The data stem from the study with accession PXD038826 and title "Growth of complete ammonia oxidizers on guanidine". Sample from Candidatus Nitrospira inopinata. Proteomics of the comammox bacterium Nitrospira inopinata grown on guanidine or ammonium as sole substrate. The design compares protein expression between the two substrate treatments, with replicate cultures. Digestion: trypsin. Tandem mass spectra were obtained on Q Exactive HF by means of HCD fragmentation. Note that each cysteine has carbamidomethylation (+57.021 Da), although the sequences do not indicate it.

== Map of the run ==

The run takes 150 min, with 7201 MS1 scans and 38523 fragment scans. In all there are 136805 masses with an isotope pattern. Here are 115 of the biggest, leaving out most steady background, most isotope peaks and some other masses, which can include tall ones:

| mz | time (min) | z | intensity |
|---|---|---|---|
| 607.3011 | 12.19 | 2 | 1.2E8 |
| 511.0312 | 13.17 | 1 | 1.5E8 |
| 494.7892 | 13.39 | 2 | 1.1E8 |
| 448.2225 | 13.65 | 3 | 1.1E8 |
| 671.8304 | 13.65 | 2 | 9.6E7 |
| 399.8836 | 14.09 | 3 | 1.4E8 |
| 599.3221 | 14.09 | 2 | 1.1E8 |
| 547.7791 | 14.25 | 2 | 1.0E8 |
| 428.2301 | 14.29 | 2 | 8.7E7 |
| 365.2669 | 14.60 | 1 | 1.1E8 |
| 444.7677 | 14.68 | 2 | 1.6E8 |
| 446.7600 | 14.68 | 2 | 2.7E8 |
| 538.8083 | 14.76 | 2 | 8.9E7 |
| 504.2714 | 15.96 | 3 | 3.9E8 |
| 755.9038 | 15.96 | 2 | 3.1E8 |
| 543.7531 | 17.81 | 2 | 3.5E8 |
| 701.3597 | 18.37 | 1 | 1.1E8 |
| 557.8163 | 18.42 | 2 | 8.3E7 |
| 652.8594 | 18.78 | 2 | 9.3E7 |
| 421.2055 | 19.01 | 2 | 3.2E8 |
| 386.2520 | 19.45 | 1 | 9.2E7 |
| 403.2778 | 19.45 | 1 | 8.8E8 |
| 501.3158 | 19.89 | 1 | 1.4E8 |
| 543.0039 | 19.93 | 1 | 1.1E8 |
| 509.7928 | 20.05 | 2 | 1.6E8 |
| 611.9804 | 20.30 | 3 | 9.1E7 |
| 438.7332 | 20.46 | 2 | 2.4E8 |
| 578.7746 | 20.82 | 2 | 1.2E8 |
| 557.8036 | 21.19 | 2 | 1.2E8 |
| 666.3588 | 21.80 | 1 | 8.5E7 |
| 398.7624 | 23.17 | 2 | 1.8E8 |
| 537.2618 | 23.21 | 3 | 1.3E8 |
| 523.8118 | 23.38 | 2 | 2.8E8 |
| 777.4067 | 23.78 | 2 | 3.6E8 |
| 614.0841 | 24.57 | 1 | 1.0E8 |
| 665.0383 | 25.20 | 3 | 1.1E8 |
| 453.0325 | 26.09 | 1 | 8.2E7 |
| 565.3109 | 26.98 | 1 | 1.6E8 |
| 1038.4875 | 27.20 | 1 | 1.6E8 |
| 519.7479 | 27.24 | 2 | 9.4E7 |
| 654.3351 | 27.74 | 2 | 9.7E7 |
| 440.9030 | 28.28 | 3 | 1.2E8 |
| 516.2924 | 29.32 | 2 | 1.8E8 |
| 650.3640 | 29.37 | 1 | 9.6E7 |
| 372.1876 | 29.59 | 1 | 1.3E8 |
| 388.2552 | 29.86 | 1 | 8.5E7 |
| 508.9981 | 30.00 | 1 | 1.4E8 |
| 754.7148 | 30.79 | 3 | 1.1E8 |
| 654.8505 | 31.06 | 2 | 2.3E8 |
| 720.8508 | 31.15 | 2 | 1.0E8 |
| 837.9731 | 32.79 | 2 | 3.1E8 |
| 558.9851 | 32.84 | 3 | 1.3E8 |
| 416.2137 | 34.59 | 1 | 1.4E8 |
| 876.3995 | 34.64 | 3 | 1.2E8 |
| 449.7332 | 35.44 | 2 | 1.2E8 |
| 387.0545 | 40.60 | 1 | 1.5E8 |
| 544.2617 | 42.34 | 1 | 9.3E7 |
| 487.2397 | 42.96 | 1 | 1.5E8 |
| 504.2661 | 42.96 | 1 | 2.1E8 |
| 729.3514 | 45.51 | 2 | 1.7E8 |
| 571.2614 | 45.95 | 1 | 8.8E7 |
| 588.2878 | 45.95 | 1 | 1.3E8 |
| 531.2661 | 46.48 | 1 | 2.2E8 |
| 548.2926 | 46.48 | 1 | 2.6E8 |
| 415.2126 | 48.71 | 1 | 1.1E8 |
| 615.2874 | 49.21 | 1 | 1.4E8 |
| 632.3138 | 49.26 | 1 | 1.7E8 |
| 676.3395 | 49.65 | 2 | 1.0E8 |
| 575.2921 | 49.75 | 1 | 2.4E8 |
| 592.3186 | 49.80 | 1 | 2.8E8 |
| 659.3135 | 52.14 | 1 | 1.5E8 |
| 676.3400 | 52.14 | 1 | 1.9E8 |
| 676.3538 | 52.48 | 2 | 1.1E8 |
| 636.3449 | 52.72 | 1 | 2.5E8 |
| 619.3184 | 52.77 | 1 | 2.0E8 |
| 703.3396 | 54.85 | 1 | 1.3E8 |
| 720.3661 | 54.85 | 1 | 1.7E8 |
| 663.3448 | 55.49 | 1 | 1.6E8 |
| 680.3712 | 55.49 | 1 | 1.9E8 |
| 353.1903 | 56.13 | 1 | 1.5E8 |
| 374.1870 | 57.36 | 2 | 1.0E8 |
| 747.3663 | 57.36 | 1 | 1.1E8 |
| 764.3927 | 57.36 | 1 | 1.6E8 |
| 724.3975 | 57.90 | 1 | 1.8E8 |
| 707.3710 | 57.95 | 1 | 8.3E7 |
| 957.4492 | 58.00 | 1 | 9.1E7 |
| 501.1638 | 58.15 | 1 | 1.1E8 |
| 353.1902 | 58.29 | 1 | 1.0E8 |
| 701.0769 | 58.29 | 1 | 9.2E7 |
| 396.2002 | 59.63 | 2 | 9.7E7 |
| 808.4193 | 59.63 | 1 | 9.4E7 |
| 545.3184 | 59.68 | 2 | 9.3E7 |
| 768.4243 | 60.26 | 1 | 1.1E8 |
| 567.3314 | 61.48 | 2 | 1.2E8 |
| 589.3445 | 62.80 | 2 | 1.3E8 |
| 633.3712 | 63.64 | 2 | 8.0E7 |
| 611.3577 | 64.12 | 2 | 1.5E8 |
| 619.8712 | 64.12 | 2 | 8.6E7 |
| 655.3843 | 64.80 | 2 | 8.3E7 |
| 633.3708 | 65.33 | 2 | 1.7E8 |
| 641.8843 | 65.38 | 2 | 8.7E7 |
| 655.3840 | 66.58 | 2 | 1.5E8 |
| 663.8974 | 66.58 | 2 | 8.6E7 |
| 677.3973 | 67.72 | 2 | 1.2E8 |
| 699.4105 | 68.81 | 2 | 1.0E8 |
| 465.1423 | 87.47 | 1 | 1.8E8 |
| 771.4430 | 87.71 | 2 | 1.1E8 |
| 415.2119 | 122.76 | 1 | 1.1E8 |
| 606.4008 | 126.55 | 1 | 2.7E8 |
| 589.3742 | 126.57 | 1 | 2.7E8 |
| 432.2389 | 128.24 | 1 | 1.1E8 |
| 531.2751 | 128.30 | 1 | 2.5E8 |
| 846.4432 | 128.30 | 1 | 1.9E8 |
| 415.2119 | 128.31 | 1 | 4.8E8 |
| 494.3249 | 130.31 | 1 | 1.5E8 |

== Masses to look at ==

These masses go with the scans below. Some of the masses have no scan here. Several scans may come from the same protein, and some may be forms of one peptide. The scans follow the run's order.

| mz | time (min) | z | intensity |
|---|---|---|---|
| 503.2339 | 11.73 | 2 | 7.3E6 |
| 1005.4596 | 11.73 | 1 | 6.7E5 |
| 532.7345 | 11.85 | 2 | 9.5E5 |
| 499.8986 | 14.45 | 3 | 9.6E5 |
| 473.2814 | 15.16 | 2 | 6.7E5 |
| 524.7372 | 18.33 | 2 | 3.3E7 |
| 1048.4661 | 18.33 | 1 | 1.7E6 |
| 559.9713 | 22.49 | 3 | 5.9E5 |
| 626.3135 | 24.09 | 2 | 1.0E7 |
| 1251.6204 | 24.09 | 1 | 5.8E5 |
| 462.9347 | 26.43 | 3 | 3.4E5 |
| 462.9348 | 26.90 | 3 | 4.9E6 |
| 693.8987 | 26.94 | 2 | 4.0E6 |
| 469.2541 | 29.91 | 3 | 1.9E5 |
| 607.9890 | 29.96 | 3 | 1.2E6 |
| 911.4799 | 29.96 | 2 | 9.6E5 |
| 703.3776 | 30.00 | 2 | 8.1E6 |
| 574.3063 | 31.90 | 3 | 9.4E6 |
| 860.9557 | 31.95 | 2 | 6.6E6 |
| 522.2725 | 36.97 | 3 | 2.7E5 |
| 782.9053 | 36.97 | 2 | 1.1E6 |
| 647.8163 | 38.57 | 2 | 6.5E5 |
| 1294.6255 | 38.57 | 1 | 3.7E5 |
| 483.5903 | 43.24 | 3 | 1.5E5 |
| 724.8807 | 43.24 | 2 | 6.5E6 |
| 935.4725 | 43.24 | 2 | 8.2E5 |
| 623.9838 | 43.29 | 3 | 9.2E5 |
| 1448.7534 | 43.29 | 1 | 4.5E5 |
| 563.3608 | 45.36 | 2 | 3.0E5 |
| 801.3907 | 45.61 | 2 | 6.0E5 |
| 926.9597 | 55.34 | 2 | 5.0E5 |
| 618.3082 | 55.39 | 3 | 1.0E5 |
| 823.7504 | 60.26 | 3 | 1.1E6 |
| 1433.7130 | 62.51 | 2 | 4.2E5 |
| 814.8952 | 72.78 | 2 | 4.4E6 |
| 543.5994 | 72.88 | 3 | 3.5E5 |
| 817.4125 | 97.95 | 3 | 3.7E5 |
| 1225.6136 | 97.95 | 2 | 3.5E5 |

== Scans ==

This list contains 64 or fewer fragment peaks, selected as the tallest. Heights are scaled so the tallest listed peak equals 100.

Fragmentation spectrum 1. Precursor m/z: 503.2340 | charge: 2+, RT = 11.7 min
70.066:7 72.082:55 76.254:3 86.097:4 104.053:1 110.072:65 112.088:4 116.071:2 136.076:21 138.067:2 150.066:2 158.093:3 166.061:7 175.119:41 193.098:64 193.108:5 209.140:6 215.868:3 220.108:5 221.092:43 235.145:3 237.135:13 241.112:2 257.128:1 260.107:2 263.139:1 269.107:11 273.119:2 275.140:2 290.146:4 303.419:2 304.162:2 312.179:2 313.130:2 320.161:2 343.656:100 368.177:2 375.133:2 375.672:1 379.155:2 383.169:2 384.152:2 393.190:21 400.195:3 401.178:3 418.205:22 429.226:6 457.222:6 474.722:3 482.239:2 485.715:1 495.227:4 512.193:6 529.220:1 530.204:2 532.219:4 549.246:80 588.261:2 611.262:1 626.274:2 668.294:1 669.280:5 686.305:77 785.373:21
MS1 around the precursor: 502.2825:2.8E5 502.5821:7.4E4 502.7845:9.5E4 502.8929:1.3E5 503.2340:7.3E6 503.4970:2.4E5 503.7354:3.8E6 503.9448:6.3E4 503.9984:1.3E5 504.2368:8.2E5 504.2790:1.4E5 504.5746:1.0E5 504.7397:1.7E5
Peptide: GYVHMQDR
Probability: 99%
From: 2-oxoglutarate:ferredoxin oxidoredutase alpha subunit (forA, A0A0S4KPW9, Candidatus Nitrospira)
Marked peaks: immonium V at 72.082; immonium M at 104.053; immonium H at 110.072; immonium R-NH3 at 112.088; immonium Y at 136.076; y1-NH3+ at 158.093; y1+ at 175.119; a2+ at 193.098; VH-CO internal at 209.140; b4-H2O++ at 220.108; b2+ at 221.092; YV-CO internal at 235.145; VH internal at 237.135; HM-CO internal at 241.112; MQ internal at 260.107; YV internal at 263.139; HM internal at 269.107; y2-NH3+ at 273.119; y2+ at 290.146; b3+ at 320.161; y5++ at 343.656; VHM internal at 368.177; MQD internal at 375.133; y6++ at 393.190; y3-H2O+ at 400.195; y3-NH3+ at 401.178; y3+ at 418.205; a4+ at 429.226; b4+ at 457.222; y7++ at 474.722; HMQD internal at 512.193; y4-NH3+ at 532.219; y4+ at 549.246; b5+ at 588.261; y5-H2O+ at 668.294; y5-NH3+ at 669.280; y5+ at 686.305; y6+ at 785.373

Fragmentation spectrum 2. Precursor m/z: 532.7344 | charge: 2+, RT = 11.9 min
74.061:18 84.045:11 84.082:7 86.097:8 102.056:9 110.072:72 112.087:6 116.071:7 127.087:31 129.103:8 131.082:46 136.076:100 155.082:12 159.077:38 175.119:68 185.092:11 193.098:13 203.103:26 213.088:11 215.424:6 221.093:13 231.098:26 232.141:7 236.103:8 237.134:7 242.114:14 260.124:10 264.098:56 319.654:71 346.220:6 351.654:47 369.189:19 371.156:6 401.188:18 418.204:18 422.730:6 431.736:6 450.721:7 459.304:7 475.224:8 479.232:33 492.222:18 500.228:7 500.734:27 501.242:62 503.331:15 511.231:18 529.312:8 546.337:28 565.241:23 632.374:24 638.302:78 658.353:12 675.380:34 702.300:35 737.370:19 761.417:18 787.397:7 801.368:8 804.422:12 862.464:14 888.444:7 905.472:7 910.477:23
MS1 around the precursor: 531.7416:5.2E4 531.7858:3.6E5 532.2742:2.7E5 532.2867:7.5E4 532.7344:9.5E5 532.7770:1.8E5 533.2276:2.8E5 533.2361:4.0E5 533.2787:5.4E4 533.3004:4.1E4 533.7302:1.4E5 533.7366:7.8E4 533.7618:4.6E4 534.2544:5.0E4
Peptide: [Carbamyl]-GYVHM[Oxidation]QDR
Probability: 85%
Close rivals: something unlisted [15%]
From: 2-oxoglutarate:ferredoxin oxidoredutase alpha subunit (forA, A0A0S4KPW9, Candidatus Nitrospira)
Marked peaks: immonium Q-NH3 at 84.045; immonium H at 110.072; immonium R-NH3 at 112.087; immonium Y at 136.076; y1+ at 175.119; a2+ at 236.103; b2+ at 264.098; y5-CH4SO++ at 319.654; y5++ at 351.654; y6-CH4SO++ at 369.189; y6++ at 401.188; y3+ at 418.204; b4+ at 500.228; prec-CH4SO++ at 500.734; y4-CH4SO+ at 501.242; y4+ at 565.241; y5-CH4SO+ at 638.302; y5+ at 702.300; y6-CH4SO+ at 737.370; y6+ at 801.368

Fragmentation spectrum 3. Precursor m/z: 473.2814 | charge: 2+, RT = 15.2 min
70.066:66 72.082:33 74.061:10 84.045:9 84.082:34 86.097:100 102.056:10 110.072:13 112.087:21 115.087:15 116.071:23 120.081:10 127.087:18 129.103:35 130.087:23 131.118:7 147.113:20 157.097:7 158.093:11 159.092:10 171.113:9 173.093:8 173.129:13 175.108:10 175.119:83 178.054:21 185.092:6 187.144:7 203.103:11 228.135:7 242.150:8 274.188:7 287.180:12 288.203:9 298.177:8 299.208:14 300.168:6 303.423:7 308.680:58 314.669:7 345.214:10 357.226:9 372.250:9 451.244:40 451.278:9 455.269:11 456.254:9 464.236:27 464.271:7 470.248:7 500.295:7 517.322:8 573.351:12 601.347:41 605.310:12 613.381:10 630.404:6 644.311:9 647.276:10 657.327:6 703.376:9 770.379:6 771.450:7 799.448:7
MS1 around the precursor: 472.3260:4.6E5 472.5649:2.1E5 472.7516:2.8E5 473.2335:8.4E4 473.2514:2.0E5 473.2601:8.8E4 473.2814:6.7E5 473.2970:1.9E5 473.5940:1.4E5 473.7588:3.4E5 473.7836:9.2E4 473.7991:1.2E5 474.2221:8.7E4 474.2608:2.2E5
Peptide: SLRPFPTK
Probability: 80%
Close rivals: something unlisted [20%]
From: 2-oxoglutarate:ferredoxin oxidoredutase alpha subunit (forA, A0A0S4KPW9, Candidatus Nitrospira), if the peptide is right
Marked peaks: immonium P at 70.066; immonium T at 74.061; immonium K-NH3 at 84.082; immonium L/I at 86.097; immonium R-NH3 at 112.087; immonium F at 120.081; y1-H2O+ at 129.103; y1-NH3+ at 130.087; y1+ at 147.113; a2+ at 173.129; y3+ at 345.214; b3+ at 357.226; prec-H2O++ at 464.271; a5+ at 573.351; b5+ at 601.347; a7+ at 771.450; b7+ at 799.448

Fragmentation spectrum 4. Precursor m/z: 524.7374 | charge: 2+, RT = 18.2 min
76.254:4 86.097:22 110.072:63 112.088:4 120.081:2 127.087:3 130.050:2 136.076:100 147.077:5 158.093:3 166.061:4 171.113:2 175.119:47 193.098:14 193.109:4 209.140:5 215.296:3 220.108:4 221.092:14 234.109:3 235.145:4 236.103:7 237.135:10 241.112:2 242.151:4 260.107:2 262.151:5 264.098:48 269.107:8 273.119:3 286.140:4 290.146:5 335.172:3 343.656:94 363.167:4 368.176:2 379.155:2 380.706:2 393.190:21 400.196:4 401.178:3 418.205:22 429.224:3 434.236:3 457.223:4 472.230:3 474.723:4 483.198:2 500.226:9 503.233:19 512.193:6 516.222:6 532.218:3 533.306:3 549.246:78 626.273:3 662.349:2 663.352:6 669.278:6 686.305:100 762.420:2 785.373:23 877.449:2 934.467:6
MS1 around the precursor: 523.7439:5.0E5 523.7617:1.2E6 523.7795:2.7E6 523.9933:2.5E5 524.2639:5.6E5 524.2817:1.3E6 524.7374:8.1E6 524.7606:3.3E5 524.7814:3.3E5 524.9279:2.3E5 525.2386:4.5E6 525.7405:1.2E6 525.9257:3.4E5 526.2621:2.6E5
Compared with scan 2, this peptide measures about 15.99 Da lighter. Shared peaks include that scan's b2+, b4+, y1+ and y3+. Shifted by that mass, divided by the ion's charge: that scan's y4+ to 549.246, y5+ to 686.305, y5++ to 343.656, y6+ to 785.373, y6++ to 393.190.
Peptide: [Carbamyl]-GYVHMQDR
Probability: 90%
From: 2-oxoglutarate:ferredoxin oxidoredutase alpha subunit (forA, A0A0S4KPW9, Candidatus Nitrospira)
Marked peaks: immonium H at 110.072; immonium R-NH3 at 112.088; immonium Y at 136.076; y1-NH3+ at 158.093; y1+ at 175.119; VH-CO internal at 209.140; a2+ at 236.103; VH internal at 237.135; HM-CO internal at 241.112; MQ internal at 260.107; b2+ at 264.098; HM internal at 269.107; y2-NH3+ at 273.119; y2+ at 290.146; a3+ at 335.172; y5++ at 343.656; b3+ at 363.167; VHM internal at 368.176; y6++ at 393.190; y3-H2O+ at 400.196; y3-NH3+ at 401.178; y3+ at 418.205; a4+ at 472.230; y7++ at 474.723; b4+ at 500.226; HMQD internal at 512.193; prec-NH3++ at 516.222; y4-NH3+ at 532.218; y4+ at 549.246; y5-NH3+ at 669.278; y5+ at 686.305; y6+ at 785.373

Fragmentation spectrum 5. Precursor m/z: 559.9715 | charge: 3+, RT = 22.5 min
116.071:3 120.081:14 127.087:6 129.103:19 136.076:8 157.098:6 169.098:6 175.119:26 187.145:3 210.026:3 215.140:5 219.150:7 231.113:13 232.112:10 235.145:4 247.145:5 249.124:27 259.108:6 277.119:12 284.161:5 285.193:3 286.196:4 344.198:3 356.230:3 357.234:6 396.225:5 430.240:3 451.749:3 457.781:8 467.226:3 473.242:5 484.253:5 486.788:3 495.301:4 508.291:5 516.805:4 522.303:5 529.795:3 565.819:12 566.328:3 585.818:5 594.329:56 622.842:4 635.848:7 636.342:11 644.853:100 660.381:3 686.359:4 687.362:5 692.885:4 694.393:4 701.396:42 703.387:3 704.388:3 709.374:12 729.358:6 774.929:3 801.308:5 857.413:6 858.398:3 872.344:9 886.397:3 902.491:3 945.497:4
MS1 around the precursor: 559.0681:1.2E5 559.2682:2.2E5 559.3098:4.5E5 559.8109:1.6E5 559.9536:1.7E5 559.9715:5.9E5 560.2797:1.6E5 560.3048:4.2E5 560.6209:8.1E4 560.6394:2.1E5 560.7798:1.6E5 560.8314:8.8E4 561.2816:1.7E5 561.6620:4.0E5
Peptide: EFITGSEAAKEAIRR
Probability: 99%
From: 2-oxoglutarate:ferredoxin oxidoredutase alpha subunit (forA, A0A0S4KPW9, Candidatus Nitrospira)
Marked peaks: immonium F at 120.081; y1+ at 175.119; IT-CO internal at 187.145; IT internal at 215.140; a2+ at 249.124; b2-H2O+ at 259.108; b2+ at 277.119; y12+++ at 430.240; y8++ at 457.781; b4-H2O+ at 473.242; y9++ at 522.303; y10++ at 565.819; y11-NH3++ at 585.818; y11++ at 594.329; y12-H2O++ at 635.848; y12-NH3++ at 636.342; y12++ at 644.853; y13-NH3++ at 692.885; y13++ at 701.396; y14++ at 774.929

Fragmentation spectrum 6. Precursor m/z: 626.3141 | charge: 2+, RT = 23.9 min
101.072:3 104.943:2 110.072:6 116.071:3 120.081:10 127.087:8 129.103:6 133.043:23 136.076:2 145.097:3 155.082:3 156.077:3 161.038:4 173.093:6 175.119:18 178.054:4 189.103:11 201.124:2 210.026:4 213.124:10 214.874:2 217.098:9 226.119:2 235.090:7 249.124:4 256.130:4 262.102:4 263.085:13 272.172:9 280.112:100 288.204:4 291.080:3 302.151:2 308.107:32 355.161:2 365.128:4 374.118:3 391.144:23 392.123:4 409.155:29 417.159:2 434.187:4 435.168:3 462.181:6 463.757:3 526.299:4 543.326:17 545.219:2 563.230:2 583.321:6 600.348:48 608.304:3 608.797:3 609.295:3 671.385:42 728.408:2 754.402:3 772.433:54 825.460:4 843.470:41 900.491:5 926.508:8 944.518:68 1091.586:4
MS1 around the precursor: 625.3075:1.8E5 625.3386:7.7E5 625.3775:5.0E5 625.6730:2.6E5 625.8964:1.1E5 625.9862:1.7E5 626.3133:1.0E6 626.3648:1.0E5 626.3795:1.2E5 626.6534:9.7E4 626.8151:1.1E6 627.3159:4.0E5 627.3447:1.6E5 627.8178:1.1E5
Peptide: CFTATAGPGTLR
Probability: 99%
From: 2-oxoglutarate:ferredoxin oxidoredutase alpha subunit (forA, A0A0S4KPW9, Candidatus Nitrospira)
Marked peaks: immonium F at 120.081; GP-CO internal at 127.087; a1+ at 133.043; TA-CO internal at 145.097; GP internal at 155.082; TA internal at 173.093; y1+ at 175.119; AGP internal at 226.119; FT internal at 249.124; PGT internal at 256.130; a2+ at 280.112; y2+ at 288.204; b2+ at 308.107; b3-H2O+ at 391.144; b3+ at 409.155; b4-H2O+ at 462.181; y10-H2O++ at 463.757; y5-NH3+ at 526.299; y5+ at 543.326; b5-H2O+ at 563.230; y6-NH3+ at 583.321; y6+ at 600.348; y7+ at 671.385; y8+ at 772.433; y9-H2O+ at 825.460; y9+ at 843.470; y10-H2O+ at 926.508; y10+ at 944.518; y11+ at 1091.586

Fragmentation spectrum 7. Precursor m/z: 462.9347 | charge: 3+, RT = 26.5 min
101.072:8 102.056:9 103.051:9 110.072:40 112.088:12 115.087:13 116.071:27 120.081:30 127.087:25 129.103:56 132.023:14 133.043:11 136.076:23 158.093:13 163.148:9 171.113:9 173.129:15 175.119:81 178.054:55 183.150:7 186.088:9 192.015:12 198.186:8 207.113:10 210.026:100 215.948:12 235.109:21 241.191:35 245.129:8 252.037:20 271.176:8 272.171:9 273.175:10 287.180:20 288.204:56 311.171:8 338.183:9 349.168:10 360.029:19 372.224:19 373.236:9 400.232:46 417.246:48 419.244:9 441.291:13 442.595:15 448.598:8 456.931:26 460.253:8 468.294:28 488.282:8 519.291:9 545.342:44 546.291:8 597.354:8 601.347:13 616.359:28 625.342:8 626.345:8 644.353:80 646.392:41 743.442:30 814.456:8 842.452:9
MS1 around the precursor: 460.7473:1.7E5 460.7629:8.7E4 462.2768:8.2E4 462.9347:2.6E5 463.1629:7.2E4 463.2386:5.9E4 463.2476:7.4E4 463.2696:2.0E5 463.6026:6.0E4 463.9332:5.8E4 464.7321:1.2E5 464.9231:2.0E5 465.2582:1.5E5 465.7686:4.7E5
Peptide: [Carbamyl]-SLRPFPTKELR
Probability: 85%
Close rivals: something unlisted [15%]
From: 2-oxoglutarate:ferredoxin oxidoredutase alpha subunit (forA, A0A0S4KPW9, Candidatus Nitrospira)
Marked peaks: immonium E at 102.056; a1+ at 103.051; immonium R-NH3 at 112.088; immonium F at 120.081; y1-NH3+ at 158.093; y1+ at 175.119; PF internal at 245.129; y2-NH3+ at 271.176; y4++ at 273.175; y2+ at 288.204; y6++ at 372.224; b3+ at 400.232; y3+ at 417.246; prec-H2O+++ at 456.931; y4+ at 545.342; a5+ at 616.359; b5-H2O+ at 626.345; b5+ at 644.353; y5+ at 646.392; y6+ at 743.442; a7+ at 814.456; b7+ at 842.452

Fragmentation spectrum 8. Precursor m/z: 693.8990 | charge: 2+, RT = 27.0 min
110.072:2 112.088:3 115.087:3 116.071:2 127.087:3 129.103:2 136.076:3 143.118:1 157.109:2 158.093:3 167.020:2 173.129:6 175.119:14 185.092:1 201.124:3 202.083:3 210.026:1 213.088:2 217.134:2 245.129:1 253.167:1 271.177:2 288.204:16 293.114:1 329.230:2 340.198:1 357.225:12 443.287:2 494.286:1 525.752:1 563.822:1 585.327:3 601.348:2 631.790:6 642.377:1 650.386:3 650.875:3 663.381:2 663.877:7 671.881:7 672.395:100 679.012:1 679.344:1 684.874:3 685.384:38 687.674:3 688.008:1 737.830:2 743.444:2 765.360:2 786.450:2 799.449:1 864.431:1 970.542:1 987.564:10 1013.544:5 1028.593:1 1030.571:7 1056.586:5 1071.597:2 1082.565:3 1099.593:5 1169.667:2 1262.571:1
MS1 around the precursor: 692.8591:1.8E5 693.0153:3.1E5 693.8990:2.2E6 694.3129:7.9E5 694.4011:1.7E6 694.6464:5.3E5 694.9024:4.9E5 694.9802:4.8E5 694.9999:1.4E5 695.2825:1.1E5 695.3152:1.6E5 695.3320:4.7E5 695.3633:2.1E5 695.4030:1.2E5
Peptide: SLRPFPTK[Carbamyl]ELR
Probability: 90%
From: 2-oxoglutarate:ferredoxin oxidoredutase alpha subunit (forA, A0A0S4KPW9, Candidatus Nitrospira)
Marked peaks: immonium R-NH3 at 112.088; y1-H2O+ at 157.109; y1-NH3+ at 158.093; a2+ at 173.129; y1+ at 175.119; b2+ at 201.124; y2-NH3+ at 271.177; y2+ at 288.204; a3+ at 329.230; b3-NH3+ at 340.198; b3+ at 357.225; y9-NH3++ at 585.327; b5+ at 601.348; y10++ at 650.386; prec-NH3++ at 685.384; y6+ at 786.450; b7+ at 799.449; b8+ at 970.542; y8-NH3+ at 1013.544; y8+ at 1030.571; a9+ at 1071.597; b9-NH3+ at 1082.565; b9+ at 1099.593

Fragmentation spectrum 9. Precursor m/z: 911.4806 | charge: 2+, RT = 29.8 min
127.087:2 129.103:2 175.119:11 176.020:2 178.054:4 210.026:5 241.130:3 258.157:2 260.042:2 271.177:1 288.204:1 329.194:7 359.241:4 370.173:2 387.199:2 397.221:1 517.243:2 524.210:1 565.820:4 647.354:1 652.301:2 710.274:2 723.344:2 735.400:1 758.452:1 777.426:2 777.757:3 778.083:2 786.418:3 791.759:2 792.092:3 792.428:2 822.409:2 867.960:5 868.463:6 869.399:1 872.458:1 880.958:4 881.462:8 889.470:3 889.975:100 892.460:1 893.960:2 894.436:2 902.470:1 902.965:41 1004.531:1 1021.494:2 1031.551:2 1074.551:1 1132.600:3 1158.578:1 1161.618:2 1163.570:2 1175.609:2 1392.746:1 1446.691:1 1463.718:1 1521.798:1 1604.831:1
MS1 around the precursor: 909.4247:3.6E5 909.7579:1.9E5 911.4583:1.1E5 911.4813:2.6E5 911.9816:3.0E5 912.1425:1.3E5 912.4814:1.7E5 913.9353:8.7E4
Peptide: TREFITGSEAAK[Carbamyl]EAIR
Probability: 90%
From: 2-oxoglutarate:ferredoxin oxidoredutase alpha subunit (forA, A0A0S4KPW9, Candidatus Nitrospira)
Marked peaks: y1+ at 175.119; b2-NH3+ at 241.130; b2+ at 258.157; y2-NH3+ at 271.177; y2+ at 288.204; y3+ at 359.241; b3-NH3+ at 370.173; b3+ at 387.199; b4-NH3+ at 517.243; b5+ at 647.354; b8+ at 892.460; prec-H2O++ at 902.470; prec-NH3++ at 902.965; b9+ at 1021.494; y10+ at 1074.551; y11-NH3+ at 1158.578; b11+ at 1163.570; y11+ at 1175.609; b13-NH3+ at 1446.691; b13+ at 1463.718

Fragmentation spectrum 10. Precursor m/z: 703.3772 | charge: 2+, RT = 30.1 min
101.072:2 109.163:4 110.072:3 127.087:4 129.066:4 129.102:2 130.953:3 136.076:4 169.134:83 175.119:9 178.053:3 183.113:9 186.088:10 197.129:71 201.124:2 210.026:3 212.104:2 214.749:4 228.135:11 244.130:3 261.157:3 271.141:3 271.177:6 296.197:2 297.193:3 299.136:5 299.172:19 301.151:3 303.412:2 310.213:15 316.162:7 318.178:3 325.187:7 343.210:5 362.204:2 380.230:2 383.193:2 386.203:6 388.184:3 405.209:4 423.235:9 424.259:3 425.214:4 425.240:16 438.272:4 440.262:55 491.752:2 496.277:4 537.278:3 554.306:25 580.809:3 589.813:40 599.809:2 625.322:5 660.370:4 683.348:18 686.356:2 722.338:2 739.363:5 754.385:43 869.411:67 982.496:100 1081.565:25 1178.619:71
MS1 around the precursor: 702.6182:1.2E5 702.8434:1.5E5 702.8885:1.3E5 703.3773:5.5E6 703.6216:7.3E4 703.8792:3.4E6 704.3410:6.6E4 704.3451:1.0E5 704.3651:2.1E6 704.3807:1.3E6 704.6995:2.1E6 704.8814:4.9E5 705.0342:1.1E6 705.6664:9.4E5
Peptide: GAVPVLDAENPPAR
Probability: 99%
From: 2-oxoglutarate:ferredoxin oxidoredutase alpha subunit (forA, A0A0S4KPW9, Candidatus Nitrospira)
Marked peaks: a2+ at 101.072; b2+ at 129.066; VP-CO internal at 169.134; y1+ at 175.119; VP internal at 197.129; NP internal at 212.104; b3+ at 228.135; VPV internal at 296.197; a4+ at 297.193; PVL internal at 310.213; b4+ at 325.187; y3+ at 343.210; y4-NH3+ at 423.235; b5+ at 424.259; PVLD internal at 425.240; y4+ at 440.262; y9++ at 491.752; PVLDA internal at 496.277; y5-NH3+ at 537.278; y5+ at 554.306; y11-H2O++ at 580.809; y11++ at 589.813; PVLDAE internal at 625.322; y6+ at 683.348; y7+ at 754.385; y8+ at 869.411; y9+ at 982.496; y10+ at 1081.565; y11+ at 1178.619

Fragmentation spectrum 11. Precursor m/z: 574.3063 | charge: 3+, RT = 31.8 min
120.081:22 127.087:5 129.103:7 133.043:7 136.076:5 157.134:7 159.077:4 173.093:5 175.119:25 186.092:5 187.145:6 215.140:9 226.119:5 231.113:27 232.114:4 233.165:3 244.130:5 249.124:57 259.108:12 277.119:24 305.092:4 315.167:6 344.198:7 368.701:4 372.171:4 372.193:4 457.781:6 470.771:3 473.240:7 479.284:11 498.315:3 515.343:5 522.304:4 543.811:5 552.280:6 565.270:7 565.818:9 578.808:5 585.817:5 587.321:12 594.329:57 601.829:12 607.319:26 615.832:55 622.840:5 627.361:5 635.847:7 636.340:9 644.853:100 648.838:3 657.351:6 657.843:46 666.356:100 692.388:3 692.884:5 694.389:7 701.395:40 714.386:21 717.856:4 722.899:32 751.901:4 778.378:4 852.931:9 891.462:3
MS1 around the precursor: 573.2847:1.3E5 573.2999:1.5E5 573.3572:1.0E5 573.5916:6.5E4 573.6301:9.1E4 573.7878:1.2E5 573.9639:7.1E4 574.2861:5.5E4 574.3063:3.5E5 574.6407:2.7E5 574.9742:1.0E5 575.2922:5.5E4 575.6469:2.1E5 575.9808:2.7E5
Against scan 5, this peptide measures about 43.00 Da heavier. The peaks in common include that scan's b2+ and y1+. Moved by the same mass, divided by the ion's charge: scan 5's y8++ to 479.284, y9++ to 543.811, y10++ to 587.321, y11++ to 615.832, y12++ to 666.356.
Peptide: EFITGSEAAK[Carbamyl]EAIRR
Probability: 80%
Close rivals: something unlisted [20%]
From: 2-oxoglutarate:ferredoxin oxidoredutase alpha subunit (forA, A0A0S4KPW9, Candidatus Nitrospira), if the peptide is right
Marked peaks: immonium F at 120.081; TG internal at 159.077; y1+ at 175.119; IT-CO internal at 187.145; IT internal at 215.140; a2+ at 249.124; b2-H2O+ at 259.108; b2+ at 277.119; b3-H2O+ at 372.193; y8-NH3++ at 470.771; b4-H2O+ at 473.240; y8++ at 479.284; y4-NH3+ at 498.315; y4+ at 515.343; y9++ at 543.811; y10-NH3++ at 578.808; y10++ at 587.321; y11-NH3++ at 607.319; y11++ at 615.832; y5-NH3+ at 627.361; y12-H2O++ at 657.351; y12-NH3++ at 657.843; y12++ at 666.356; y13-NH3++ at 714.386; y13++ at 722.899

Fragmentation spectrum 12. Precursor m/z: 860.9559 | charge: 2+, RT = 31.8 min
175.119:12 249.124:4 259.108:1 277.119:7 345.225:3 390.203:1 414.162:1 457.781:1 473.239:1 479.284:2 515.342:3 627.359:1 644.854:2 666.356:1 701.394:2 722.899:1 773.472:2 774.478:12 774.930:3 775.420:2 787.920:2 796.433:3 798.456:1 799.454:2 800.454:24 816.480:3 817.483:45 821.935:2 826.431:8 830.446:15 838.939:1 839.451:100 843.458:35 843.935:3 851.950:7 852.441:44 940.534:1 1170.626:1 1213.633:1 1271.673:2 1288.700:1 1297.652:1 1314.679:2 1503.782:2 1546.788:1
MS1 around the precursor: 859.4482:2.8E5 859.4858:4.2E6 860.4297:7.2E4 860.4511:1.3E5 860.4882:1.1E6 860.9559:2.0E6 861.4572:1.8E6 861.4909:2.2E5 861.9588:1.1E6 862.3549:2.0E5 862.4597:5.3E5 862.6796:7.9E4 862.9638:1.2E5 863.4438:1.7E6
Peptide: EFITGSEAAK[Carbamyl]EAIRR
Probability: 40%
Close rivals: something unlisted [60%]
From: 2-oxoglutarate:ferredoxin oxidoredutase alpha subunit (forA, A0A0S4KPW9, Candidatus Nitrospira), if the peptide is right
Marked peaks: y1+ at 175.119; a2+ at 249.124; b2-H2O+ at 259.108; b2+ at 277.119; b3+ at 390.203; b4-H2O+ at 473.239; y8++ at 479.284; y4+ at 515.342; y5-NH3+ at 627.359; y12++ at 666.356; y13++ at 722.899; y14-NH3++ at 787.920; y14++ at 796.433; y6-NH3+ at 798.456; prec-H2O++ at 851.950; prec-NH3++ at 852.441; y8-NH3+ at 940.534; y11-NH3+ at 1213.633; y12-NH3+ at 1314.679; b14+ at 1546.788

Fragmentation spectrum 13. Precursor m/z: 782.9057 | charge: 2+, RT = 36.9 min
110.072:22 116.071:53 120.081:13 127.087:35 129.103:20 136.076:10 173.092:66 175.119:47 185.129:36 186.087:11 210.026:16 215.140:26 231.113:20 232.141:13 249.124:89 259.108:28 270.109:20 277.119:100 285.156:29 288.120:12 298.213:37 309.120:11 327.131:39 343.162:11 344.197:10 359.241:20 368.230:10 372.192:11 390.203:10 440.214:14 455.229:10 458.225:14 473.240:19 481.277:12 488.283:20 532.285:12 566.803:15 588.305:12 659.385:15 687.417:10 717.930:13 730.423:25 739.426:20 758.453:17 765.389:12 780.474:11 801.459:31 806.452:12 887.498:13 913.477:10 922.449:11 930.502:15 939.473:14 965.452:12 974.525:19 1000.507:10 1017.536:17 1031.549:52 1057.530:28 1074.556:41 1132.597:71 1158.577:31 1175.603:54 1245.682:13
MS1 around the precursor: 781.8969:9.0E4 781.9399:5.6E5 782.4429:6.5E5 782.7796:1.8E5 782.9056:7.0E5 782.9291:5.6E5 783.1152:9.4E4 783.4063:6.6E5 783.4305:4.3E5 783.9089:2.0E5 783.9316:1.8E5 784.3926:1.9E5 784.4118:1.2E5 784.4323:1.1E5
Compared with scan 9, this peptide measures about 257.15 Da lighter. The peaks in common include that scan's y1+, y3+, y10+ and y11+. Shifted by that mass: that scan's b5+ to 390.203 (b3+ here).
Peptide: EFITGSEAAK[Carbamyl]EAIR
Probability: 90%
From: 2-oxoglutarate:ferredoxin oxidoredutase alpha subunit (forA, A0A0S4KPW9, Candidatus Nitrospira)
Marked peaks: immonium F at 120.081; y1+ at 175.119; AI internal at 185.129; IT internal at 215.140; a2+ at 249.124; b2-H2O+ at 259.108; SEA-H2O internal at 270.109; b2+ at 277.119; SEA internal at 288.120; y3+ at 359.241; b3-H2O+ at 372.192; b3+ at 390.203; b4-H2O+ at 473.240; y4+ at 488.283; y11++ at 588.305; y5+ at 659.385; y6+ at 730.423; y7+ at 801.459; y8-NH3+ at 913.477; y8+ at 930.502; y9-NH3+ at 1000.507; y9+ at 1017.536; y10-NH3+ at 1057.530; y10+ at 1074.556; y11-NH3+ at 1158.577; y11+ at 1175.603

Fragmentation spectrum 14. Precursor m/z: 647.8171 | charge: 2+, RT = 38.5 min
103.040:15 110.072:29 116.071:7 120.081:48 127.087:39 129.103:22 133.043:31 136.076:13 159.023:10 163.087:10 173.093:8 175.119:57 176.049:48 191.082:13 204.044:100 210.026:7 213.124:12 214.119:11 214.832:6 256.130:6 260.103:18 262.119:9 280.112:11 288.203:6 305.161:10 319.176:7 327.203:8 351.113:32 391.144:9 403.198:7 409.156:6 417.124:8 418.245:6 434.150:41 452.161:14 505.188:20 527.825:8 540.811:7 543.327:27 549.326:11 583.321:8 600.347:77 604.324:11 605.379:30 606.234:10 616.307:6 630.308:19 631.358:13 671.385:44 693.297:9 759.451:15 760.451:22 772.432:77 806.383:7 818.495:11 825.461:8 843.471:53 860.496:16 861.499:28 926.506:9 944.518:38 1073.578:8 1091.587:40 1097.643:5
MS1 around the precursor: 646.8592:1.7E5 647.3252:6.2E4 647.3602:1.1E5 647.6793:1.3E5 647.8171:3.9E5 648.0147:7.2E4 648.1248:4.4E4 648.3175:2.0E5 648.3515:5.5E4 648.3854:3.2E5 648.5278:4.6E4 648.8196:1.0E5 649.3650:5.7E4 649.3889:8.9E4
Compared with scan 6, this peptide measures about 43.01 Da heavier. The peaks in common include scan 6's y2+, y5+, y6+, y7+, y8+, y9+, y10+ and y11+. Moved by the same mass: that scan's b2+ to 351.113, b3+ to 452.161.
Peptide: [Carbamyl]-CFTATAGPGTLR
Probability: 90%
From: 2-oxoglutarate:ferredoxin oxidoredutase alpha subunit (forA, A0A0S4KPW9, Candidatus Nitrospira)
Marked peaks: immonium F at 120.081; immonium C(cam) at 133.043; TA internal at 173.093; y1+ at 175.119; a1+ at 176.049; b1+ at 204.044; PGT internal at 256.130; y2+ at 288.203; b2+ at 351.113; b3-H2O+ at 434.150; b3+ at 452.161; b4-H2O+ at 505.188; y5+ at 543.327; y6-NH3+ at 583.321; y6+ at 600.347; b5-H2O+ at 606.234; y7+ at 671.385; y8+ at 772.432; y9-H2O+ at 825.461; y9+ at 843.471; y10-H2O+ at 926.506; y10+ at 944.518; y11-H2O+ at 1073.578; y11+ at 1091.587

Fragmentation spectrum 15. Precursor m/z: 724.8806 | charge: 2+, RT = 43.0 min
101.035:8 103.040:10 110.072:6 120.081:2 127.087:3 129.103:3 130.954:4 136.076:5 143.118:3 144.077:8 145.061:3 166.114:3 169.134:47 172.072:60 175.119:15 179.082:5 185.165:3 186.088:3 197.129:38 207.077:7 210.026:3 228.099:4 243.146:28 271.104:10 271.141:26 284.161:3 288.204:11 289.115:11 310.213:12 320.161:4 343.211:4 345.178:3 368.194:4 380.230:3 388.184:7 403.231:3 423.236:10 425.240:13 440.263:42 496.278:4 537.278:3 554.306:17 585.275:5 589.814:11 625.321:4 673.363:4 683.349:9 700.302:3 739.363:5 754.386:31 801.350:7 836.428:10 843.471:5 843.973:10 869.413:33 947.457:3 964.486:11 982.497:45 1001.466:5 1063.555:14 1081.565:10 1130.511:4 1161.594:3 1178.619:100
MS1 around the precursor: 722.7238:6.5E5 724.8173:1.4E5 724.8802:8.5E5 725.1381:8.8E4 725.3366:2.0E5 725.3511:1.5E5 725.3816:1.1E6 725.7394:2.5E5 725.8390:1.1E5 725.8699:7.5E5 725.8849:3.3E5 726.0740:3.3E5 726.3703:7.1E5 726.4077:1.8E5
Relative to scan 10, the neutral mass is about 43.01 Da heavier. The peaks in common include scan 10's y5+, y6+, y7+, y8+, y9+, y10+, y11+ and y11++. Moved by the same mass: scan 10's b2+ to 172.072, b3+ to 271.141, b4+ to 368.194.
Peptide: [Carbamyl]-GAVPVLDAENPPAR
Probability: 85%
Close rivals: something unlisted [15%]
From: 2-oxoglutarate:ferredoxin oxidoredutase alpha subunit (forA, A0A0S4KPW9, Candidatus Nitrospira)
Marked peaks: b1+ at 101.035; a2+ at 144.077; VP-CO internal at 169.134; b2+ at 172.072; y1+ at 175.119; VP internal at 197.129; a3+ at 243.146; b3+ at 271.141; PVL internal at 310.213; y3+ at 343.211; b4+ at 368.194; y4-NH3+ at 423.236; PVLD internal at 425.240; y4+ at 440.263; PVLDA internal at 496.278; y5-NH3+ at 537.278; y5+ at 554.306; y11++ at 589.814; PVLDAE internal at 625.321; y6+ at 683.349; y7+ at 754.386; y8+ at 869.413; y9-H2O+ at 964.486; y9+ at 982.497; y10-H2O+ at 1063.555; y10+ at 1081.565; y11-NH3+ at 1161.594; y11+ at 1178.619

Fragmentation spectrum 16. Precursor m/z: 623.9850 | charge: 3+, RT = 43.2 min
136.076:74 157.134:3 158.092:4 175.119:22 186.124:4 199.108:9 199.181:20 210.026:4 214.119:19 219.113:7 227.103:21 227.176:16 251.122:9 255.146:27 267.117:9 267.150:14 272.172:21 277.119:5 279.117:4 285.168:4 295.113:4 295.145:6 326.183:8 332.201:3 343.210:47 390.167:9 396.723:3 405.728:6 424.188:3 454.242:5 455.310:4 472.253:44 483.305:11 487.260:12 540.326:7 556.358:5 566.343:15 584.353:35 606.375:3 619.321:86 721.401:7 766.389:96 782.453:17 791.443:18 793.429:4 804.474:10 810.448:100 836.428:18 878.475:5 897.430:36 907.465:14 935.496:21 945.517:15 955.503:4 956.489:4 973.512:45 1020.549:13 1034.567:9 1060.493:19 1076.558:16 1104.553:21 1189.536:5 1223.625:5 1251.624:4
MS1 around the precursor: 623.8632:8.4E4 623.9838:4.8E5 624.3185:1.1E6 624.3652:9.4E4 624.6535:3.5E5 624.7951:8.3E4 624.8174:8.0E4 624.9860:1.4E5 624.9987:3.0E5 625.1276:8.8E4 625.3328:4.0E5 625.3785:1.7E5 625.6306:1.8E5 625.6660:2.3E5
Peptide: QRVVTPEYMFFEAPR
Probability: 99%
From: 2-oxoglutarate:ferredoxin oxidoredutase alpha subunit (forA, A0A0S4KPW9, Candidatus Nitrospira)
Marked peaks: immonium Y at 136.076; y1-NH3+ at 158.092; y1+ at 175.119; TP internal at 199.108; PE internal at 227.103; MF-CO internal at 251.122; y2-NH3+ at 255.146; YM-CO internal at 267.117; FF-CO internal at 267.150; y2+ at 272.172; FE internal at 277.119; MF internal at 279.117; b2+ at 285.168; YM internal at 295.113; FF internal at 295.145; y3-NH3+ at 326.183; b6-H2O++ at 332.201; y3+ at 343.210; PEY internal at 390.167; b7-H2O++ at 396.723; b7++ at 405.728; FFE internal at 424.188; y4-H2O+ at 454.242; a4+ at 455.310; y4+ at 472.253; b4+ at 483.305; b8++ at 487.260; a5+ at 556.358; b5-H2O+ at 566.343; b5+ at 584.353; y5+ at 619.321; y6+ at 766.389; a7+ at 782.453; b7-NH3+ at 793.429; b7+ at 810.448; y7+ at 897.430; a8+ at 945.517; b8-H2O+ at 955.503; b8-NH3+ at 956.489; b8+ at 973.512; y8+ at 1060.493; a9+ at 1076.558; b9+ at 1104.553; y9+ at 1189.536; a10+ at 1223.625; b10+ at 1251.624
Likely co-fragmented peptide: LILADGLAYAAR (2+, m/z 623.86): b2+ at 227.176; y7+ at 721.401; y8+ at 836.428; y9+ at 907.465; y10+ at 1020.549

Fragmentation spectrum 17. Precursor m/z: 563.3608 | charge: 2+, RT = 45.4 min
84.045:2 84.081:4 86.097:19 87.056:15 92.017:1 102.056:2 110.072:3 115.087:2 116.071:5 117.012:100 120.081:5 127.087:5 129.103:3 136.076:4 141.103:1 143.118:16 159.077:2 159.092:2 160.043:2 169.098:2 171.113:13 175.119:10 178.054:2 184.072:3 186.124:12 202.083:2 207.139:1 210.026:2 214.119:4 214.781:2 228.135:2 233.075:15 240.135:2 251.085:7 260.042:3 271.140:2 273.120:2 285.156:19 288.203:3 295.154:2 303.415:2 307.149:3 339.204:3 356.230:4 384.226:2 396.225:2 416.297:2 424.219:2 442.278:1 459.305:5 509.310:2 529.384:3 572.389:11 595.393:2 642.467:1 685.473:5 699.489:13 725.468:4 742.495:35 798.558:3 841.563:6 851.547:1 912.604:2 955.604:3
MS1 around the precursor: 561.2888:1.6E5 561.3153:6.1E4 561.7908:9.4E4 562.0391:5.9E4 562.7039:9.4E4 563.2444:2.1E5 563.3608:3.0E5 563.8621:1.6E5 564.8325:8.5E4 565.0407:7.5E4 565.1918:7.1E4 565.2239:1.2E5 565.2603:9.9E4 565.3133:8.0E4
Peptide: GLNVGLIK[Carbamyl]IR
Probability: 90%
From: 2-oxoglutarate:ferredoxin oxidoredutase alpha subunit (forA, A0A0S4KPW9, Candidatus Nitrospira)
Marked peaks: immonium L/I at 86.097; immonium N at 87.056; a2+ at 143.118; b2+ at 171.113; y1+ at 175.119; NVG internal at 271.140; b3+ at 285.156; y2+ at 288.203; a4+ at 356.230; b4+ at 384.226; b5-NH3+ at 424.219; y3-NH3+ at 442.278; y3+ at 459.305; y4+ at 572.389; y5+ at 685.473; y6-NH3+ at 725.468; y6+ at 742.495; y7+ at 841.563; y8+ at 955.604

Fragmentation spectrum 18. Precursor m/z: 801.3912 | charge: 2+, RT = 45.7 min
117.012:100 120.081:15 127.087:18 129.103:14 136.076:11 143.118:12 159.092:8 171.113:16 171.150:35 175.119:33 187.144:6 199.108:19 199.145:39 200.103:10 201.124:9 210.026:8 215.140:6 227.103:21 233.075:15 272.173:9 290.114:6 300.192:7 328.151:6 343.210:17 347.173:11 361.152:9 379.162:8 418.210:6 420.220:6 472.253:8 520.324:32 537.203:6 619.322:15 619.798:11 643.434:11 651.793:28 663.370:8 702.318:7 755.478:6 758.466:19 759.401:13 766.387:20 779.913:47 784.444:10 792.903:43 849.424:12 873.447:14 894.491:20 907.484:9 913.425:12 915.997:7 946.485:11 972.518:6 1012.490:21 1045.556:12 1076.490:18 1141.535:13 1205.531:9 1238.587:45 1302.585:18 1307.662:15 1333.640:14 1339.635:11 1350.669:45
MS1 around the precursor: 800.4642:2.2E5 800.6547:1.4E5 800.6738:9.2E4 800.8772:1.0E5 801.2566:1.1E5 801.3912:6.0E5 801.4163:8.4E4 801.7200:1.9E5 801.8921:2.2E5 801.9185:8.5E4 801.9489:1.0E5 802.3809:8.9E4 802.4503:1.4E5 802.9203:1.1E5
Against scan 16, the neutral mass is about 268.17 Da lighter. Recurring here: that scan's y1+, y2+, y3+, y4+, y5+ and y6+.
Peptide: VVTPEYM[Oxidation]FFEAPR
Probability: 99%
From: 2-oxoglutarate:ferredoxin oxidoredutase alpha subunit (forA, A0A0S4KPW9, Candidatus Nitrospira)
Marked peaks: immonium F at 120.081; immonium Y at 136.076; a2+ at 171.150; y1+ at 175.119; b2+ at 199.145; y2+ at 272.173; b3+ at 300.192; TPE internal at 328.151; y3+ at 343.210; y4+ at 472.253; PEYM[Oxidation] internal at 537.203; y5+ at 619.322; y10-CH4SO++ at 619.798; y10++ at 651.793; y11++ at 702.318; y6+ at 766.387; y7-CH4SO+ at 849.424; y7+ at 913.425; y8-CH4SO+ at 1012.490; y8+ at 1076.490; y9-CH4SO+ at 1141.535; y9+ at 1205.531; y10-CH4SO+ at 1238.587; y10+ at 1302.585; y11-CH4SO+ at 1339.635

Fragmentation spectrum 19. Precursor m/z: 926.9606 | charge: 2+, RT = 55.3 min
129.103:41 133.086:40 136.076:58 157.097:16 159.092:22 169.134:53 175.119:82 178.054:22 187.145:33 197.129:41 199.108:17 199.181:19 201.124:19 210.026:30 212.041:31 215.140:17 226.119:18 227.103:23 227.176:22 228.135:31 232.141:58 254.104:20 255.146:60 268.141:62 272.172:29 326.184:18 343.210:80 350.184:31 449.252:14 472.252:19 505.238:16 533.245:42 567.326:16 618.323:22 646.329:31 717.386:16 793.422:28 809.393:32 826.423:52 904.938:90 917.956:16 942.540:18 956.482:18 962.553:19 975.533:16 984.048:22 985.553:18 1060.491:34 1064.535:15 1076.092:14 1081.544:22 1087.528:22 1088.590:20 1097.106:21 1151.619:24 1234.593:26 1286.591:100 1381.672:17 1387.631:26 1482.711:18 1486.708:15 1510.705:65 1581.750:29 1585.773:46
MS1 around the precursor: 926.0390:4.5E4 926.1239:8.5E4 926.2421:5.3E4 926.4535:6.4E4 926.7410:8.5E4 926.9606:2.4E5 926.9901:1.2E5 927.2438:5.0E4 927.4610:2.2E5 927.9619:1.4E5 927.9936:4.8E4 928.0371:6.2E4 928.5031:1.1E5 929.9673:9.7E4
Compared with scan 16, the neutral mass is about 17.03 Da lighter. Recurring here: scan 16's y1+, y2+, y3+, y4+ and y8+. Shifted by that mass: scan 16's b2+ to 268.141, b5+ to 567.326, b7+ to 793.422, b8+ to 956.482, b9+ to 1087.528.
Peptide: [Gln->pyro-Glu]-QRVVTPEYMFFEAPR
Probability: 99%
From: 2-oxoglutarate:ferredoxin oxidoredutase alpha subunit (forA, A0A0S4KPW9, Candidatus Nitrospira)
Marked peaks: immonium Y at 136.076; y1+ at 175.119; TP internal at 199.108; VT internal at 201.124; PE internal at 227.103; y2-NH3+ at 255.146; b2+ at 268.141; y2+ at 272.172; y3-NH3+ at 326.184; y3+ at 343.210; b3-NH3+ at 350.184; b4-NH3+ at 449.252; y4+ at 472.252; b5+ at 567.326; b7+ at 793.422; prec-H2O++ at 917.956; b8+ at 956.482; y8+ at 1060.491; b9+ at 1087.528; b10+ at 1234.593; y10+ at 1286.591; b11+ at 1381.672; y11+ at 1387.631; a12+ at 1482.711; y12+ at 1486.708; b12+ at 1510.705; b13+ at 1581.750; y13+ at 1585.773

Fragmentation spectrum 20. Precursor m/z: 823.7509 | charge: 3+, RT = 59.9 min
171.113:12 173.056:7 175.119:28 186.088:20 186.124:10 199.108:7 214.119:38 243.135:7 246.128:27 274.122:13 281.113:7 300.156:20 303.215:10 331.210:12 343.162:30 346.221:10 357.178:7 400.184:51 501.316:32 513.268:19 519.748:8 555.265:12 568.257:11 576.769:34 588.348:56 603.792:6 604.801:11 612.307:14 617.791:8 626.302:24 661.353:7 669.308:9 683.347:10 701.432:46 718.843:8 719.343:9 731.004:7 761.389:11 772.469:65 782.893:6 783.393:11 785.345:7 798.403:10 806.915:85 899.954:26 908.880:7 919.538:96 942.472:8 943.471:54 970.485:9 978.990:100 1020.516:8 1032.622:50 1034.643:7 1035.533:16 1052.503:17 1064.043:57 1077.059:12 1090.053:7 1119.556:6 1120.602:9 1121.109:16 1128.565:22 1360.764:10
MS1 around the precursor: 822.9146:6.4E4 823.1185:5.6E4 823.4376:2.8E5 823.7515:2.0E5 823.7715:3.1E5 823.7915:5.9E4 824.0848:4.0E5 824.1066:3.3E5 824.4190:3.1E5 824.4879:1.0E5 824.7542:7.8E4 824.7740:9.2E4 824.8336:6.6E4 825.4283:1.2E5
Peptide: [Carbamyl]-GLEGIASWPGHRLPAVAMFTCR
Probability: 85%
Close rivals: something unlisted [15%]
From: 2-oxoglutarate:ferredoxin oxidoredutase alpha subunit (forA, A0A0S4KPW9, Candidatus Nitrospira)
Marked peaks: GI internal at 171.113; y1+ at 175.119; a2+ at 186.124; b2+ at 214.119; LE internal at 243.135; LEG internal at 300.156; b3+ at 343.162; b4+ at 400.184; b5+ at 513.268; y11++ at 661.353; y6+ at 785.345; y14-NH3++ at 798.403; y14++ at 806.915; y15++ at 899.954; y16++ at 943.471; y17-NH3++ at 970.485; y17++ at 978.990; y18++ at 1035.533; y9+ at 1052.503; y19++ at 1064.043; y20-H2O++ at 1119.556; y20++ at 1128.565

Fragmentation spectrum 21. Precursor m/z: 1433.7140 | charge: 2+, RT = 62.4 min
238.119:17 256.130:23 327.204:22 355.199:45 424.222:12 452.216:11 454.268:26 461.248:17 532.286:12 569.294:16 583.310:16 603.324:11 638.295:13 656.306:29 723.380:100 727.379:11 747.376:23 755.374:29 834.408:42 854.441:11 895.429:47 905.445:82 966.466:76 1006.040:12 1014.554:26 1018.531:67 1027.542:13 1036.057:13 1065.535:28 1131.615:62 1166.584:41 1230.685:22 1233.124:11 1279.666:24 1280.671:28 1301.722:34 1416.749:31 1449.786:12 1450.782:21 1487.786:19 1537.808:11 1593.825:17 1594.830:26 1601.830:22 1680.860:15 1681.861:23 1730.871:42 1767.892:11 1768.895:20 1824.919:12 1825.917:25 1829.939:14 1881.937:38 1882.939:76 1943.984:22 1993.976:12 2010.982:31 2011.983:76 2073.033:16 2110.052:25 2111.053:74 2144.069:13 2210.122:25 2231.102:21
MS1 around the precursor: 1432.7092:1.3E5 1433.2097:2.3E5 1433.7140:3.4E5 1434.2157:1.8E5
Peptide: YMGGLLSAENVENADAVIIASGSAAAQSR as its M+1 isotope
Probability: 99%
From: 2-oxoglutarate:ferredoxin oxidoredutase alpha subunit (forA, A0A0S4KPW9, Candidatus Nitrospira)
Marked peaks: y4+ at 461.248; y5+ at 532.286; y6+ at 603.324; y8+ at 747.376; y9+ at 834.408; y10+ at 905.445; y11+ at 1018.531; y12+ at 1131.615; y13+ at 1230.685; y14+ at 1301.722; y15+ at 1416.749; y16+ at 1487.786; y17+ at 1601.830; y18+ at 1730.871; y19+ at 1829.939; y20+ at 1943.984; y21+ at 2073.033; y22+ at 2144.069; y23+ at 2231.102

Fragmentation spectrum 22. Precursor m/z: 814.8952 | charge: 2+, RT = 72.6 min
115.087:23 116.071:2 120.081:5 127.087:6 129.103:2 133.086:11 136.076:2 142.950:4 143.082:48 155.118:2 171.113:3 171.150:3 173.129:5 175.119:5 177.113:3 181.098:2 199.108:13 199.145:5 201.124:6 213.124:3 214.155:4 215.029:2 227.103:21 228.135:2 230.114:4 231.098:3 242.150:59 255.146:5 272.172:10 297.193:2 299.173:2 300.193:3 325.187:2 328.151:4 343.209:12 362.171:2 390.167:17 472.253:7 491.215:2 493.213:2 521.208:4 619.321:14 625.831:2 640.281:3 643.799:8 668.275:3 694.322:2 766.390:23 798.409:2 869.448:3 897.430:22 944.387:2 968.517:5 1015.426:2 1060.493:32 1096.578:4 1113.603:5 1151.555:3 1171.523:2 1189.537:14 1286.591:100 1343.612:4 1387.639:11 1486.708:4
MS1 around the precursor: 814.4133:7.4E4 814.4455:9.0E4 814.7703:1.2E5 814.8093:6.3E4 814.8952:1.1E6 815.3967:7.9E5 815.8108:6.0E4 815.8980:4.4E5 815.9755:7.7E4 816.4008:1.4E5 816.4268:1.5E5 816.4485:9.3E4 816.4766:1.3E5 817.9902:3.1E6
Compared with scan 18, this peptide measures about 27.01 Da heavier. Recurring here: that scan's y1+, y2+, y3+, y4+, y5+ and y6+.
Peptide: [Carbamyl]-VVTPEYMFFEAPR
Probability: 85%
Close rivals: something unlisted [15%]
From: 2-oxoglutarate:ferredoxin oxidoredutase alpha subunit (forA, A0A0S4KPW9, Candidatus Nitrospira)
Marked peaks: a1+ at 115.087; immonium F at 120.081; immonium Y at 136.076; b1+ at 143.082; TP-CO internal at 171.113; VT-CO internal at 173.129; y1+ at 175.119; TP-H2O internal at 181.098; TP internal at 199.108; VT internal at 201.124; a2+ at 214.155; PE internal at 227.103; b2+ at 242.150; y2-NH3+ at 255.146; y2+ at 272.172; b3-H2O+ at 325.187; TPE internal at 328.151; y3+ at 343.209; PEY internal at 390.167; y4+ at 472.253; TPEY internal at 491.215; PEYM internal at 521.208; y5+ at 619.321; y10++ at 643.799; PEYMF internal at 668.275; y11++ at 694.322; y6+ at 766.390; y7+ at 897.430; y8+ at 1060.493; y9-H2O+ at 1171.523; y9+ at 1189.537; y11+ at 1387.639; y12+ at 1486.708

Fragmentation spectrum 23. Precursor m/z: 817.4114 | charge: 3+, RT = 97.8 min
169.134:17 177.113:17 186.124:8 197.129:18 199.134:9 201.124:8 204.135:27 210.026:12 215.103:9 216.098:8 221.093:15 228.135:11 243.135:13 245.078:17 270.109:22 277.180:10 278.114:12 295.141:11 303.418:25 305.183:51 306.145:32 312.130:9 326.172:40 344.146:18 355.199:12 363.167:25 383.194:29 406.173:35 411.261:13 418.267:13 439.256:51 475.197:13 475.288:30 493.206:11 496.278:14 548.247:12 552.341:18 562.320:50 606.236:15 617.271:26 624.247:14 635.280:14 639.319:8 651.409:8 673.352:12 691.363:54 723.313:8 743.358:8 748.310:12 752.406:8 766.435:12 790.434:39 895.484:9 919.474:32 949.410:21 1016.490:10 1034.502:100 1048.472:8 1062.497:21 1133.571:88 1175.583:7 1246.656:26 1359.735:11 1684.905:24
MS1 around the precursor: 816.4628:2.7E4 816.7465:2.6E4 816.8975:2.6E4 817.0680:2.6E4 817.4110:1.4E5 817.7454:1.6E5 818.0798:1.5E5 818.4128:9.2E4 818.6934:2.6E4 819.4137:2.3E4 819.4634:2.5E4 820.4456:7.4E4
Peptide: [Carbamyl]-VYGGQSMPVELIVDEVESGLTGK
Probability: 85%
Close rivals: something unlisted [15%]
From: 2-oxoglutarate:ferredoxin oxidoredutase alpha subunit (forA, A0A0S4KPW9, Candidatus Nitrospira)
Marked peaks: PV-CO internal at 169.134; y2-H2O+ at 186.124; PV internal at 197.129; y4-NH3++ at 201.124; y2+ at 204.135; VD internal at 215.103; QS internal at 216.098; YG internal at 221.093; EL internal at 243.135; DE internal at 245.078; YGG internal at 278.114; y3+ at 305.183; b2+ at 306.145; PVE internal at 326.172; VDE internal at 344.146; b3+ at 363.167; YGGQ internal at 406.173; y4+ at 418.267; PVEL internal at 439.256; y5+ at 475.288; b5+ at 548.247; PVELI internal at 552.341; y6+ at 562.320; b6-H2O+ at 617.271; b6+ at 635.280; PVELIV internal at 651.409; y7-H2O+ at 673.352; y7+ at 691.363; b7-H2O+ at 748.310; y8+ at 790.434; y9+ at 919.474; y10-H2O+ at 1016.490; y10+ at 1034.502; y11+ at 1133.571; y12+ at 1246.656; y13+ at 1359.735; y16+ at 1684.905

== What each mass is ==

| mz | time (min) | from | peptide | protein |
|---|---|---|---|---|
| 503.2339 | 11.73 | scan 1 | GYVHMQDR | forA |
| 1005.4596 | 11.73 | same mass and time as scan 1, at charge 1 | GYVHMQDR | forA |
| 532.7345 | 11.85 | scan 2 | [Carbamyl]-GYVHM[Oxidation]QDR | forA |
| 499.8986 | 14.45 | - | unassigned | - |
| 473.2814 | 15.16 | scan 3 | SLRPFPTK (uncertain) | forA, if the peptide is right |
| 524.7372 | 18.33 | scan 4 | [Carbamyl]-GYVHMQDR | forA |
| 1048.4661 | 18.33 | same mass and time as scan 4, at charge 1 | [Carbamyl]-GYVHMQDR | forA |
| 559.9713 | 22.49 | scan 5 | EFITGSEAAKEAIRR | forA |
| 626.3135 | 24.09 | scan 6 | CFTATAGPGTLR | forA |
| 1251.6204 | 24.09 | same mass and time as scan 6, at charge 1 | CFTATAGPGTLR | forA |
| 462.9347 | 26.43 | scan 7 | [Carbamyl]-SLRPFPTKELR | forA |
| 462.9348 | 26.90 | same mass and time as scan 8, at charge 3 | SLRPFPTK[Carbamyl]ELR | forA |
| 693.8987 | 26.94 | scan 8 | SLRPFPTK[Carbamyl]ELR | forA |
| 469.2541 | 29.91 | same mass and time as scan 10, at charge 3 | GAVPVLDAENPPAR | forA |
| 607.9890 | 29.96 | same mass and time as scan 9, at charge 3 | TREFITGSEAAK[Carbamyl]EAIR | forA |
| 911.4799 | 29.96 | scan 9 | TREFITGSEAAK[Carbamyl]EAIR | forA |
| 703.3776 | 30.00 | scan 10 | GAVPVLDAENPPAR | forA |
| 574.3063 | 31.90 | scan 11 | EFITGSEAAK[Carbamyl]EAIRR (uncertain) | forA, if the peptide is right |
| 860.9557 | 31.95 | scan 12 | EFITGSEAAK[Carbamyl]EAIRR (only a guess) | forA, if the peptide is right |
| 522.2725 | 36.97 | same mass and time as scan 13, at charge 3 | EFITGSEAAK[Carbamyl]EAIR | forA |
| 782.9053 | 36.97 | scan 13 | EFITGSEAAK[Carbamyl]EAIR | forA |
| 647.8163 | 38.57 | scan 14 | [Carbamyl]-CFTATAGPGTLR | forA |
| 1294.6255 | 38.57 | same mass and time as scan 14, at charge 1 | [Carbamyl]-CFTATAGPGTLR | forA |
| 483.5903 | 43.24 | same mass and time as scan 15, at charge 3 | [Carbamyl]-GAVPVLDAENPPAR | forA |
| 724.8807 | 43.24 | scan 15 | [Carbamyl]-GAVPVLDAENPPAR | forA |
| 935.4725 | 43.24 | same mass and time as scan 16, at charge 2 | QRVVTPEYMFFEAPR | forA |
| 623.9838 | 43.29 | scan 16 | QRVVTPEYMFFEAPR | forA |
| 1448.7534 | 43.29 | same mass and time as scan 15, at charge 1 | [Carbamyl]-GAVPVLDAENPPAR | forA |
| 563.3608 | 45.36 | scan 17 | GLNVGLIK[Carbamyl]IR | forA |
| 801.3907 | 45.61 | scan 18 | VVTPEYM[Oxidation]FFEAPR | forA |
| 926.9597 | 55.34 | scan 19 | [Gln->pyro-Glu]-QRVVTPEYMFFEAPR | forA |
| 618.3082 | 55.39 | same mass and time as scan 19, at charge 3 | [Gln->pyro-Glu]-QRVVTPEYMFFEAPR | forA |
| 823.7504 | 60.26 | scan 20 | [Carbamyl]-GLEGIASWPGHRLPAVAMFTCR | forA |
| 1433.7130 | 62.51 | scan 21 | YMGGLLSAENVENADAVIIASGSAAAQSR as its M+1 isotope | forA |
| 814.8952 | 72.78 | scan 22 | [Carbamyl]-VVTPEYMFFEAPR | forA |
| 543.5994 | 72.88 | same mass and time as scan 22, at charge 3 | [Carbamyl]-VVTPEYMFFEAPR | forA |
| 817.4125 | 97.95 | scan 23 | [Carbamyl]-VYGGQSMPVELIVDEVESGLTGK | forA |
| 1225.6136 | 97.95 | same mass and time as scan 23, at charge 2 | [Carbamyl]-VYGGQSMPVELIVDEVESGLTGK | forA |

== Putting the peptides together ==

- Scans 1, 2, 4, 5, 6, 7, 8, 9, 10, 13, 14, 15, 16, 17, 18, 19, 20, 21, 22 and 23: 13 peptides of 2-oxoglutarate:ferredoxin oxidoredutase alpha subunit (forA, A0A0S4KPW9, Candidatus Nitrospira). These scans cover residues 36-67, 123-156, 224-231, 243-256, 295-323, 333-353 and 395-417 of its 444 residues. Scans 3, 11 and 12 may belong here too.